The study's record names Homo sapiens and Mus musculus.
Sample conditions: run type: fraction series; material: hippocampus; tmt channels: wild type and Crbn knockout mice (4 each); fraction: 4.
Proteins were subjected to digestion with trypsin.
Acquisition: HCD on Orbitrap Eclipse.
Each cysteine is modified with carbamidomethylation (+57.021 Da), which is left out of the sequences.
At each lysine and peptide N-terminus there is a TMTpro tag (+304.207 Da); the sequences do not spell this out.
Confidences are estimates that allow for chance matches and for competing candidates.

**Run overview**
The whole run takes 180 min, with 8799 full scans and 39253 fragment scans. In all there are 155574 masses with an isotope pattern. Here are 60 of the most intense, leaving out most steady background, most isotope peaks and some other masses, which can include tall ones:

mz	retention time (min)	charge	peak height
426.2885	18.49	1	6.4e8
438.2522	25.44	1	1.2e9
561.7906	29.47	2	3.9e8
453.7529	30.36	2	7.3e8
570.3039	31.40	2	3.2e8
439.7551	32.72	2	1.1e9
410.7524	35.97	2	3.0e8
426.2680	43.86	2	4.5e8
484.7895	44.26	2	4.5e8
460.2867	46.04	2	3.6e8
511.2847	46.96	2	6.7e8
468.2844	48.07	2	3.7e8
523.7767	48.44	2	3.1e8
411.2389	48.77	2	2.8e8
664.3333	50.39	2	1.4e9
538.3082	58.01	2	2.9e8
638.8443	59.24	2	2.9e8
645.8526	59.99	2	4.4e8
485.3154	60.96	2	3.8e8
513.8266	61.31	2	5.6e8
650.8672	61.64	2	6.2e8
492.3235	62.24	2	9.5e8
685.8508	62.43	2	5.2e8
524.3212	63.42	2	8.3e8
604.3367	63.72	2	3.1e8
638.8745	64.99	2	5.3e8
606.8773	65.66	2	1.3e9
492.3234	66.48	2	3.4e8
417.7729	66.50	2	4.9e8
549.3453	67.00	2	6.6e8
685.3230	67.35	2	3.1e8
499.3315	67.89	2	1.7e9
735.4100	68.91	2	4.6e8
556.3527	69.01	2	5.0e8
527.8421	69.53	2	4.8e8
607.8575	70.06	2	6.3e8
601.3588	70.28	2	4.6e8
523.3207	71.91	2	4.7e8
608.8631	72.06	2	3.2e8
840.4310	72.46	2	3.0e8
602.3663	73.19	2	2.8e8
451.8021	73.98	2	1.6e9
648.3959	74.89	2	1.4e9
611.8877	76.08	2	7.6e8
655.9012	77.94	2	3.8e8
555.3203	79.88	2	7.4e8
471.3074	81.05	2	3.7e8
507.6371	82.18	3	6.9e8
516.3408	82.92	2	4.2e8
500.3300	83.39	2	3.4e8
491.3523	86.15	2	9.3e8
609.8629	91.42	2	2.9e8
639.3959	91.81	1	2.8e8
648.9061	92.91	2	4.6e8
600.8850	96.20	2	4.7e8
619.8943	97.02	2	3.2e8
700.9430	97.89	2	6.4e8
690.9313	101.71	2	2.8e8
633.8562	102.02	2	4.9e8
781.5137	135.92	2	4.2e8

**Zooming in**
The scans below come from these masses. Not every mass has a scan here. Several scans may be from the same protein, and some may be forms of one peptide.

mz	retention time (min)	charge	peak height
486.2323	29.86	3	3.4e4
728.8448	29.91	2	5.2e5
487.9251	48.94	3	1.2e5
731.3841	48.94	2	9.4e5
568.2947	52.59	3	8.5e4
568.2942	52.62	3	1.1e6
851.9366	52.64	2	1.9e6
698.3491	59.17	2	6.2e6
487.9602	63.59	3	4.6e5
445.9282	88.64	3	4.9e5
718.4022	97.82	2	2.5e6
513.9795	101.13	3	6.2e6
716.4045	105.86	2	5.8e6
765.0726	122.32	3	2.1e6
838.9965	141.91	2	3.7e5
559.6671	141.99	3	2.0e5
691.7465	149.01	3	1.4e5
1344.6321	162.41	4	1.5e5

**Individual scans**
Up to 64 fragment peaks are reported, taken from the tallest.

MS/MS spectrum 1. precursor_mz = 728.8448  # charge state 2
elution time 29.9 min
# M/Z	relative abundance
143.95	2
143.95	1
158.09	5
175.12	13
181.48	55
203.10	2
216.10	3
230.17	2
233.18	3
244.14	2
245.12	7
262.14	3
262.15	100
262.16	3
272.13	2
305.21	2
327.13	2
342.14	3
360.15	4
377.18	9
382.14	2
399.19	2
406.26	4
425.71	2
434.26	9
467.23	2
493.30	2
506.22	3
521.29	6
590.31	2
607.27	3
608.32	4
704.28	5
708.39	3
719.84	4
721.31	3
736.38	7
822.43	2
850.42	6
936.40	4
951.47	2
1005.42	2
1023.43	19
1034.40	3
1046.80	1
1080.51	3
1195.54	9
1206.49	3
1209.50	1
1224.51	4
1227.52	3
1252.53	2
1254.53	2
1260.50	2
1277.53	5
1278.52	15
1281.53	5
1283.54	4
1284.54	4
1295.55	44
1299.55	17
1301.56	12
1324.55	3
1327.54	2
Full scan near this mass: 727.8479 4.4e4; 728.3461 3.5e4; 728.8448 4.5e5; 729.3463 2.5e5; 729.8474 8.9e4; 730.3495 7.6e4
Interpreted peaks: 175.12 -> y1; 262.15 -> y2; 377.18 -> y3; 506.22 -> y4; 607.27 -> y5; 721.31 -> y6; 936.40 -> y8; 1023.43 -> y9; 434.26 -> b1; 521.29 -> b2; 608.32 -> b3; 736.38 -> b4; 850.42 -> b5; 951.47 -> b6; 1080.51 -> b7; 1195.54 -> b8; 158.09 -> y1-NH3; 244.14 -> y2-H2O; 245.12 -> y2-NH3; 360.15 -> y3-NH3; 704.28 -> y6-NH3; 1005.42 -> y9-H2O; 590.31 -> b3-H2O; 406.26 -> a1; 493.30 -> a2; 708.39 -> a4; 822.43 -> a5; 719.84 -> prec-H2O^2; 216.10 -> internal-SQ; 305.21 -> cleaved tag
Leading candidate: ESSQNTEDSR
Conf.: high
From: Replication factor C subunit 1 (Rfc1, P35601)

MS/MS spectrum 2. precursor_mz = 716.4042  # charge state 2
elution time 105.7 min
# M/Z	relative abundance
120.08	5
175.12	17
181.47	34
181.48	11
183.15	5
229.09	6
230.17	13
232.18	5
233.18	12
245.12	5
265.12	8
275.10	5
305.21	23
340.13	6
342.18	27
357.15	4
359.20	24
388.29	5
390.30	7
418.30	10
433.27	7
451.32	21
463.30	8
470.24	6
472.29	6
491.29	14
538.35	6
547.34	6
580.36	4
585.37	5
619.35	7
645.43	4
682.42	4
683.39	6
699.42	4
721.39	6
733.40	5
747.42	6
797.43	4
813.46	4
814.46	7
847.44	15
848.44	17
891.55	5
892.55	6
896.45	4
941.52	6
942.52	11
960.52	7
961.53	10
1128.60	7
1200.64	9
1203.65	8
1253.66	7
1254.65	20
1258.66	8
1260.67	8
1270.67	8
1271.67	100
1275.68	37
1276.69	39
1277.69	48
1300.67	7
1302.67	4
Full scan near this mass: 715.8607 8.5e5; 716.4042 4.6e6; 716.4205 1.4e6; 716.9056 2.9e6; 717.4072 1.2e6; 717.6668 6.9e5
Interpreted peaks: 175.12 -> y1; 359.20 -> y3; 472.29 -> y4; 585.37 -> y5; 699.42 -> y6; 813.46 -> y7; 941.52 -> y8; 491.29 -> b1; 619.35 -> b2; 733.40 -> b3; 847.44 -> b4; 960.52 -> b5; 245.12 -> y2-NH3; 342.18 -> y3-NH3; 942.52 -> b5-H2O; 463.30 -> a1; 357.15 -> internal-QNN; 470.24 -> internal-QNNL; 305.21 -> cleaved tag
Leading candidate: WQNNLLPSR
Conf.: high
From: Small ribosomal subunit protein uS8 (Rps15a, P62245)

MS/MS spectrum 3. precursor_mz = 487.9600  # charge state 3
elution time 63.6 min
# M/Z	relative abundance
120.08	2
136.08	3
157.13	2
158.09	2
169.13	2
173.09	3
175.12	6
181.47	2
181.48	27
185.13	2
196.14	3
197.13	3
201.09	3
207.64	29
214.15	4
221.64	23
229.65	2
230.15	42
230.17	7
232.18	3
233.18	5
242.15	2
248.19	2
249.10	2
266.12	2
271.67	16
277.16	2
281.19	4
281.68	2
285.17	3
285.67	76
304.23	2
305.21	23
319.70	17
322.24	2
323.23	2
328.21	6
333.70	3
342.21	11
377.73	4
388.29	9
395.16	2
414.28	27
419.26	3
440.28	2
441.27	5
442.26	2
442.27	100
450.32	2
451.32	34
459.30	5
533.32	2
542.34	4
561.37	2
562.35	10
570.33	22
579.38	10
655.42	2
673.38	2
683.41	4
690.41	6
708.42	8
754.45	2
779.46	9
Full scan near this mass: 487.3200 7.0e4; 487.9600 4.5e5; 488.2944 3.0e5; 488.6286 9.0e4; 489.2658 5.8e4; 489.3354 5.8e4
Interpreted peaks: 451.32 -> y1; 579.38 -> y2; 708.42 -> y3; 779.46 -> y4; 442.27 -> b1; 221.64 -> b1^2; 570.33 -> b2; 285.67 -> b2^2; 683.41 -> b3; 342.21 -> b3^2; 754.45 -> b4; 377.73 -> b4^2; 442.26 -> b5^2; 561.37 -> y2-H2O; 562.35 -> y2-NH3; 281.68 -> y2-NH3^2; 690.41 -> y3-H2O; 277.16 -> b2-NH3^2; 333.70 -> b3-NH3^2; 414.28 -> a1; 542.34 -> a2; 655.42 -> a3; 157.13 -> internal-LA-CO; 173.09 -> internal-AE-CO; 185.13 -> internal-LA; 201.09 -> internal-AE; 214.15 -> internal-QL-CO; 242.15 -> internal-QL; 305.21 -> cleaved tag
Leading candidate: HQLAEQK
Conf.: high
From: E3 ubiquitin-protein ligase NRDP1 (Rnf41, Q8BH75)

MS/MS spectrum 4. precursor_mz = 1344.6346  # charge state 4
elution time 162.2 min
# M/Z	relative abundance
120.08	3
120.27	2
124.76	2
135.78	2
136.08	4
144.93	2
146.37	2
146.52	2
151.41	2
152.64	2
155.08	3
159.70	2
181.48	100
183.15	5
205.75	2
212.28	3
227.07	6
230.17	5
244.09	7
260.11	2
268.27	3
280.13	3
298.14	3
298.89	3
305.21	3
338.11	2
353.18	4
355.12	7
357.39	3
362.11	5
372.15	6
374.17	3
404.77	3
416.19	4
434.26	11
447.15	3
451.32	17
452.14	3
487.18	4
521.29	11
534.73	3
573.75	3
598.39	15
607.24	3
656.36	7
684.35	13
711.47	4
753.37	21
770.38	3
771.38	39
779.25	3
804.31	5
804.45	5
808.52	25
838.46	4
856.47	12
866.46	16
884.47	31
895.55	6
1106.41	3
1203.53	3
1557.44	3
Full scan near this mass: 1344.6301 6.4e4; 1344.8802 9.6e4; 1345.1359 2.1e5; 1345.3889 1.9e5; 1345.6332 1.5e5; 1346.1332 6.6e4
Interpreted peaks: none made
Leading candidate: none found

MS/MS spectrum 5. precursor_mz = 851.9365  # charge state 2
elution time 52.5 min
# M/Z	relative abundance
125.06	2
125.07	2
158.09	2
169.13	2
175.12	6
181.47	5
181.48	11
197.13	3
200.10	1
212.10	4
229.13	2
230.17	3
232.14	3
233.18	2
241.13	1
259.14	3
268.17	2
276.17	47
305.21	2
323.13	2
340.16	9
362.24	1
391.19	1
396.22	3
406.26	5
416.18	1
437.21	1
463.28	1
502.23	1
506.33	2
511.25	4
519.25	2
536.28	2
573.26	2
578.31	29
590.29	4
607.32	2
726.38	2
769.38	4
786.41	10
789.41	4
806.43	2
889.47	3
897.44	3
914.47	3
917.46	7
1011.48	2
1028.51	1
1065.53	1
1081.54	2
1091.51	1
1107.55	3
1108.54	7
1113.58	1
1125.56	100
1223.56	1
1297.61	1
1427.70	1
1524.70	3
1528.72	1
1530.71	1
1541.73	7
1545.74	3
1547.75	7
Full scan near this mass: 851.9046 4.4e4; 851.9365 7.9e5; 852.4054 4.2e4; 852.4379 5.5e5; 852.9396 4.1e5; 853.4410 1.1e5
Interpreted peaks: 175.12 -> y1; 276.17 -> y2; 391.19 -> y3; 519.25 -> y4; 590.29 -> y5; 786.41 -> y7; 914.47 -> y8; 1028.51 -> y9; 1125.56 -> y10; 1297.61 -> y12; 406.26 -> b1; 463.28 -> b2; 578.31 -> b3; 789.41 -> b5; 917.46 -> b6; 1113.58 -> b8; 1427.70 -> b11; 158.09 -> y1-NH3; 259.14 -> y2-NH3; 502.23 -> y4-NH3; 573.26 -> y5-NH3; 769.38 -> y7-NH3; 897.44 -> y8-NH3; 1011.48 -> y9-NH3; 1107.55 -> y10-H2O; 1108.54 -> y10-NH3; 1223.56 -> y11-NH3; 889.47 -> a6; 169.13 -> internal-PV-CO; 197.13 -> internal-PV; 200.10 -> internal-AQ; 212.10 -> internal-PN; 268.17 -> internal-PVA; 340.16 -> internal-PNQ; 396.22 -> internal-QPVA; 416.18 -> internal-AQDT; 437.21 -> internal-PNQP; 511.25 -> internal-PVAQD; 536.28 -> internal-PNQPV; 607.32 -> internal-PNQPVA; 305.21 -> cleaved tag
Leading candidate: TGDPNQPVAQDTR
Conf.: high
From: Neuroligin 4-like (Nlgn4l, B0F2B4)

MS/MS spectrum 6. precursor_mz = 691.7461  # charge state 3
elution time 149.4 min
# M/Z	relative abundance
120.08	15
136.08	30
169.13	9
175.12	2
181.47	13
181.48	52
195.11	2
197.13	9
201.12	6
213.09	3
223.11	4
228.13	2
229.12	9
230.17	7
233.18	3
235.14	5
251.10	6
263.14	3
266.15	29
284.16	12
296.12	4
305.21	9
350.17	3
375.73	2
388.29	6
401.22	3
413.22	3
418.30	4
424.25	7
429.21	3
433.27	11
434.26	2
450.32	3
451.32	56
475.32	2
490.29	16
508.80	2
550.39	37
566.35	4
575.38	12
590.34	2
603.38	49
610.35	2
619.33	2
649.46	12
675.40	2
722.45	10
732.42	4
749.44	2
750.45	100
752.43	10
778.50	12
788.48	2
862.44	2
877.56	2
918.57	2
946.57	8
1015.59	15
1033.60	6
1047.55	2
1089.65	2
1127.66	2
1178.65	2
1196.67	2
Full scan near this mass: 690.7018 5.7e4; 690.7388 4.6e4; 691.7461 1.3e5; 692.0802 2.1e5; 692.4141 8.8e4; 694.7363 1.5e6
Interpreted peaks: 451.32 -> y1; 550.39 -> y2; 649.46 -> y3; 778.50 -> y4; 877.56 -> y5; 1127.66 -> y7; 433.27 -> b1; 490.29 -> b2; 603.38 -> b3; 750.45 -> b4; 946.57 -> b6; 1033.60 -> b7; 1196.67 -> b8; 1015.59 -> b7-H2O; 1178.65 -> b8-H2O; 575.38 -> a3; 722.45 -> a4; 918.57 -> a6; 169.13 -> internal-PV-CO; 197.13 -> internal-PV; 201.12 -> internal-VE-CO; 223.11 -> internal-SY-CO; 229.12 -> internal-VE; 235.14 -> internal-YV-CO; 251.10 -> internal-SY; 263.14 -> internal-YV; 266.15 -> internal-PVS-H2O; 284.16 -> internal-PVS; 350.17 -> internal-VSY; 120.08 -> imm(F); 136.08 -> imm(Y); 305.21 -> cleaved tag
Leading candidate: QGIFPVSYVEVVK
Conf.: high
From: Sorbin and SH3 domain-containing protein 2 (Sorbs2, Q3UTJ2)

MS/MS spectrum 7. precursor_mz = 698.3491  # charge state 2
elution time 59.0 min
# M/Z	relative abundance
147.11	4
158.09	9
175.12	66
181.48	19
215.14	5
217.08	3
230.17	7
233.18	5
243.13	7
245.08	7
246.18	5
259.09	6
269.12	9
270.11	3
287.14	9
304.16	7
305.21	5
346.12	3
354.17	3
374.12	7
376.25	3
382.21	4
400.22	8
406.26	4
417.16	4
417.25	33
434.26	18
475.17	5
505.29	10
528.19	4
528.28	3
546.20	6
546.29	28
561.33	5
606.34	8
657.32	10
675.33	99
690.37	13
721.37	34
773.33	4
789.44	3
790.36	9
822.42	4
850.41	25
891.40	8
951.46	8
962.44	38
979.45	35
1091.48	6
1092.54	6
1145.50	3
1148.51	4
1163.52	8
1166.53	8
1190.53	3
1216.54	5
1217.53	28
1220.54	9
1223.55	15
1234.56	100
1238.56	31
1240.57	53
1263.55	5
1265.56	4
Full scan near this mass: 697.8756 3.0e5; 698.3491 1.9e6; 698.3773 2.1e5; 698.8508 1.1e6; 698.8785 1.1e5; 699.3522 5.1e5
Interpreted peaks: 175.12 -> y1; 304.16 -> y2; 417.25 -> y3; 546.29 -> y4; 675.33 -> y5; 790.36 -> y6; 891.40 -> y7; 962.44 -> y8; 434.26 -> b1; 505.29 -> b2; 606.34 -> b3; 721.37 -> b4; 850.41 -> b5; 979.45 -> b6; 1092.54 -> b7; 158.09 -> y1-NH3; 287.14 -> y2-NH3; 400.22 -> y3-NH3; 528.28 -> y4-H2O; 657.32 -> y5-H2O; 773.33 -> y6-NH3; 406.26 -> a1; 822.42 -> a5; 951.46 -> a6; 215.14 -> internal-EL-CO; 217.08 -> internal-TD; 243.13 -> internal-EL; 245.08 -> internal-DE; 259.09 -> internal-EE; 346.12 -> internal-TDE; 374.12 -> internal-DEE; 417.16 -> internal-ATDE; 475.17 -> internal-TDEE; 305.21 -> cleaved tag
Leading candidate: EATDEELER
Conf.: high
From: Cullin-4A (Cul4a, Q3TCH7)

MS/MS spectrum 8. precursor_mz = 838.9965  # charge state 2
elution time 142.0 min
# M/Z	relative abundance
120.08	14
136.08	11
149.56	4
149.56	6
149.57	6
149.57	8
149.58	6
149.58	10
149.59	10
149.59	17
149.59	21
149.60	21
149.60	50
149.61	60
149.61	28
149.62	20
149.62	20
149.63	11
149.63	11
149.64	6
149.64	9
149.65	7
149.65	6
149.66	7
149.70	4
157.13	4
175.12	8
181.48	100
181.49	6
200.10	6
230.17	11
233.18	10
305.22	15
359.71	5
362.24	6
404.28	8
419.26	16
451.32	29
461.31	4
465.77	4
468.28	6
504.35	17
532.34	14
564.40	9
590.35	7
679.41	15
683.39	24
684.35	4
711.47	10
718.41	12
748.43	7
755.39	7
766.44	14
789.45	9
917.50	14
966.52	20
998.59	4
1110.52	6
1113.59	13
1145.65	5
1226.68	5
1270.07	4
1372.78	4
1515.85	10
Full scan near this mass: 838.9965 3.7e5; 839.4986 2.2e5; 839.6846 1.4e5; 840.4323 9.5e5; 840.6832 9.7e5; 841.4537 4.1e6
Interpreted peaks: 451.32 -> y1; 564.40 -> y2; 711.47 -> y3; 998.59 -> y6; 1145.65 -> y7; 362.24 -> b1; 419.26 -> b2; 532.34 -> b3; 679.41 -> b4; 766.44 -> b5; 966.52 -> b7; 1113.59 -> b8; 1226.68 -> b9; 748.43 -> b5-H2O; 504.35 -> a3; 120.08 -> imm(F); 305.22 -> cleaved tag
Leading candidate: GGIFSAEFLK
Conf.: high
From: BCL2/adenovirus E1B 19 kDa protein-interacting protein 3 (BNIP3, Q12983, Homo sapiens) (or a close relative)

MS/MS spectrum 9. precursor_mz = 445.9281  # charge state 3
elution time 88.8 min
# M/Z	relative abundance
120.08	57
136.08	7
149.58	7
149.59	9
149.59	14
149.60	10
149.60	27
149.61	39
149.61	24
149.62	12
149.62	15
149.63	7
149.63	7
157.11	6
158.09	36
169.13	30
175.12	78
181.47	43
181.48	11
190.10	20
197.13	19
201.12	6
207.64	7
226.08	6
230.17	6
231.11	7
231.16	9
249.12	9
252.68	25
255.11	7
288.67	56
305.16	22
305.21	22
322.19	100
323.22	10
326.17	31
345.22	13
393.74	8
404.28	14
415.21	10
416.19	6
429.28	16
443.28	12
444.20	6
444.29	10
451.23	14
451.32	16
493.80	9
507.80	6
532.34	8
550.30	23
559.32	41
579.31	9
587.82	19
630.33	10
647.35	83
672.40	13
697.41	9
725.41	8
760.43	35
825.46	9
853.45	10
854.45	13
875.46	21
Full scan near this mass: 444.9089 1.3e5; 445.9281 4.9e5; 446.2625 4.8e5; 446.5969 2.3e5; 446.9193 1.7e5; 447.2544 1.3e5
Interpreted peaks: 175.12 -> y1; 322.19 -> y2; 451.23 -> y3; 550.30 -> y4; 647.35 -> y5; 760.43 -> y6; 875.46 -> y7; 231.16 -> b1^2; 288.67 -> b2^2; 345.22 -> b3^2; 393.74 -> b4^2; 443.28 -> b5^2; 507.80 -> b6^2; 157.11 -> y1-H2O; 158.09 -> y1-NH3; 305.16 -> y2-NH3; 630.33 -> y5-NH3; 559.32 -> b2-NH3; 672.40 -> b3-NH3; 169.13 -> internal-PV-CO; 197.13 -> internal-PV; 326.17 -> internal-DIP; 120.08 -> imm(F); 305.21 -> cleaved tag
Leading candidate: RDIPVEFR
Conf.: high
From: Inter-alpha-trypsin inhibitor heavy chain H5 (Itih5, Q8BJD1)

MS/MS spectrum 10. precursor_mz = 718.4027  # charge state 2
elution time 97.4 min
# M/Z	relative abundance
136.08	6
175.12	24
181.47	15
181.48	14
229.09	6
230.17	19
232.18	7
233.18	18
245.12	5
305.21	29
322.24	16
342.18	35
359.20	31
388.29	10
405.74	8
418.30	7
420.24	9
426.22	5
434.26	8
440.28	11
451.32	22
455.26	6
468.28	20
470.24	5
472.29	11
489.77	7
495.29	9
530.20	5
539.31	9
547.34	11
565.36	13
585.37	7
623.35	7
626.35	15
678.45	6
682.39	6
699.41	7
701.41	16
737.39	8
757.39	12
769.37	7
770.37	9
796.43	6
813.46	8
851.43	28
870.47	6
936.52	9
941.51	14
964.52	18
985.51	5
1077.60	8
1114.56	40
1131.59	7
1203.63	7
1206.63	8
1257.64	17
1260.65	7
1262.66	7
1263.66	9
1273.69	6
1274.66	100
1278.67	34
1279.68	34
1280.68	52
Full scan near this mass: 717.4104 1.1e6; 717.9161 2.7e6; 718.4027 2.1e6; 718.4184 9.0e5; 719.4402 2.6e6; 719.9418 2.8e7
Relative to scan 2, this peptide measures about 4.00 Da heavier. Shared peaks include that scan's y1, y3, y4, y5, y6, y7 and y8. Shifted by that mass: scan 2's b1 to 495.29, b2 to 623.35, b3 to 737.39, b4 to 851.43, b5 to 964.52.
Interpreted peaks: 175.12 -> y1; 359.20 -> y3; 472.29 -> y4; 585.37 -> y5; 699.41 -> y6; 813.46 -> y7; 941.51 -> y8; 495.29 -> b1; 623.35 -> b2; 737.39 -> b3; 851.43 -> b4; 964.52 -> b5; 1077.60 -> b6; 245.12 -> y2-NH3; 342.18 -> y3-NH3; 455.26 -> y4-NH3; 682.39 -> y6-NH3; 796.43 -> y7-NH3; 936.52 -> a5; 470.24 -> internal-QNNL; 305.21 -> cleaved tag
Leading candidate: W(kyn)QNNLLPSR
Conf.: fairly high
From: Small ribosomal subunit protein uS8 (Rps15a, P62245)

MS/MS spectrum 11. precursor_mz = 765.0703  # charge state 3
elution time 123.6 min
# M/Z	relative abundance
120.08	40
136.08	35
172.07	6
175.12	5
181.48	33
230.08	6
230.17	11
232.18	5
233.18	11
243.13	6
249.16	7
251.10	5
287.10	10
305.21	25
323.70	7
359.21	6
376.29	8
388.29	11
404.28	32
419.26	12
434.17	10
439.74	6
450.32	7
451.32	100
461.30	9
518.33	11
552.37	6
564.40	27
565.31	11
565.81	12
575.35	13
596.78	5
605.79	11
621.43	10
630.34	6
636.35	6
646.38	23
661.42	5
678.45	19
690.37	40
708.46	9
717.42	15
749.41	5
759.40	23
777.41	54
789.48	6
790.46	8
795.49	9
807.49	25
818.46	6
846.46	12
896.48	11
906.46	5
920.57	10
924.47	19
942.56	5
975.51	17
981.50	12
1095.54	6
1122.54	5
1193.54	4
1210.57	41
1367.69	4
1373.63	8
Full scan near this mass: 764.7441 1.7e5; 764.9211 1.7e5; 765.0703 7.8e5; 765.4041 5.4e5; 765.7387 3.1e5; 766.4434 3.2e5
Interpreted peaks: 451.32 -> y1; 564.40 -> y2; 678.45 -> y3; 807.49 -> y4; 920.57 -> y5; 404.28 -> b1; 461.30 -> b2; 575.35 -> b3; 690.37 -> b4; 777.41 -> b5; 924.47 -> b6; 981.50 -> b7; 1095.54 -> b8; 1210.57 -> b9; 1373.63 -> b10; 661.42 -> y3-NH3; 789.48 -> y4-H2O; 790.46 -> y4-NH3; 906.46 -> b6-H2O; 1193.54 -> b9-NH3; 376.29 -> a1; 749.41 -> a5; 896.48 -> a6; 759.40 -> prec-NH3^3; 172.07 -> internal-GN; 230.08 -> internal-ND; 243.13 -> internal-IE; 287.10 -> internal-GND; 434.17 -> internal-FGND; 120.08 -> imm(F); 136.08 -> imm(Y); 305.21 -> cleaved tag
Leading candidate: VGNDSFGNDYIENLK
Conf.: high
From: Ribokinase (Rbks, Q8R1Q9)
Another precursor seems to contribute: NVQAEEM(ox)VEFSSGLK, charge 3, m/z 764.74; its peaks: 518.33 -> b2; 621.43 -> y3; 646.38 -> b3; 708.46 -> y4; 717.42 -> b4; 795.49 -> y5; 846.46 -> b5; 942.56 -> y6; 975.51 -> b6; 1122.54 -> b7

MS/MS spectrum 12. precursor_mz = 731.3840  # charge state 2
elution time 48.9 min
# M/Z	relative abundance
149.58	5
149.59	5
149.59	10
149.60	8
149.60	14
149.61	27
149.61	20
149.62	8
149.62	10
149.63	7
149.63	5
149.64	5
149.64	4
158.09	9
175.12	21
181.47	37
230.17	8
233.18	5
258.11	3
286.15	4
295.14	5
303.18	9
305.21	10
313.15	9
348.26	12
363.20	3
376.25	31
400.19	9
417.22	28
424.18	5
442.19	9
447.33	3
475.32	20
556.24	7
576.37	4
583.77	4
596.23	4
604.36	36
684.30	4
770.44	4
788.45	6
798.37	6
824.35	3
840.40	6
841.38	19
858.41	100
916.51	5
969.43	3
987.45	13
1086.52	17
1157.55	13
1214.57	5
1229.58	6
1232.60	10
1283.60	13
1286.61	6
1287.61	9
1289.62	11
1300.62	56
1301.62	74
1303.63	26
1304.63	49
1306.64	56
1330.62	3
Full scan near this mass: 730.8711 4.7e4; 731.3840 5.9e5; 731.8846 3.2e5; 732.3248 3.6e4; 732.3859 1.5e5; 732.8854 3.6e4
Interpreted peaks: 175.12 -> y1; 303.18 -> y3; 417.22 -> y4; 858.41 -> y8; 987.45 -> y9; 1086.52 -> y10; 376.25 -> b1; 475.32 -> b2; 604.36 -> b3; 788.45 -> b5; 916.51 -> b6; 158.09 -> y1-NH3; 286.15 -> y3-NH3; 400.19 -> y4-NH3; 840.40 -> y8-H2O; 841.38 -> y8-NH3; 969.43 -> y9-H2O; 770.44 -> b5-H2O; 348.26 -> a1; 447.33 -> a2; 576.37 -> a3; 295.14 -> internal-PSQ-H2O; 313.15 -> internal-PSQ; 442.19 -> internal-EPSQ; 556.24 -> internal-PSQEN; 305.21 -> cleaved tag
Leading candidate: AVEPSQENGAR
Conf.: high
From: CapZ-interacting protein (Rcsd1, Q3UZA1)

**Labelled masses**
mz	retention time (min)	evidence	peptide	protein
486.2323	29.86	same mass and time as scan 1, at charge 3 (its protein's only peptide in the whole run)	ESSQNTEDSR	Rfc1 (rests on one peptide)
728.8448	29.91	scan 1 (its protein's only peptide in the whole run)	ESSQNTEDSR	Rfc1 (rests on one peptide)
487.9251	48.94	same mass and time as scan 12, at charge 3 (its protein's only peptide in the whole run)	AVEPSQENGAR	Rcsd1 (rests on one peptide)
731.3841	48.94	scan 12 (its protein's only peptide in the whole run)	AVEPSQENGAR	Rcsd1 (rests on one peptide)
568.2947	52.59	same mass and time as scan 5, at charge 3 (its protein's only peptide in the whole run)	TGDPNQPVAQDTR	Nlgn4l (rests on one peptide)
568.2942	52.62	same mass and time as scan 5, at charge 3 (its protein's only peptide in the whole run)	TGDPNQPVAQDTR	Nlgn4l (rests on one peptide)
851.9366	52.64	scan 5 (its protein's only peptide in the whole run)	TGDPNQPVAQDTR	Nlgn4l (rests on one peptide)
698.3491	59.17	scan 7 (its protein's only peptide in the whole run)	EATDEELER	Cul4a (rests on one peptide)
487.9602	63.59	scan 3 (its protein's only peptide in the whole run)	HQLAEQK	Rnf41 (rests on one peptide)
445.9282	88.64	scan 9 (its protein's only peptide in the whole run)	RDIPVEFR	Itih5 (rests on one peptide)
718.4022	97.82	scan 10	W(kyn)QNNLLPSR	Rps15a
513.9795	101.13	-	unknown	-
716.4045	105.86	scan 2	WQNNLLPSR	Rps15a
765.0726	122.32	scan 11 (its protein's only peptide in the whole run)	VGNDSFGNDYIENLK	Rbks (rests on one peptide)
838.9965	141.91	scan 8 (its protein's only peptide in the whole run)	GGIFSAEFLK	BNIP3 (or a close relative) (rests on one peptide)
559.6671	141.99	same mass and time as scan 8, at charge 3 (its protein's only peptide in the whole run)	GGIFSAEFLK	BNIP3 (or a close relative) (rests on one peptide)
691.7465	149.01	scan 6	QGIFPVSYVEVVK	Sorbs2
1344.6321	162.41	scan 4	unknown	-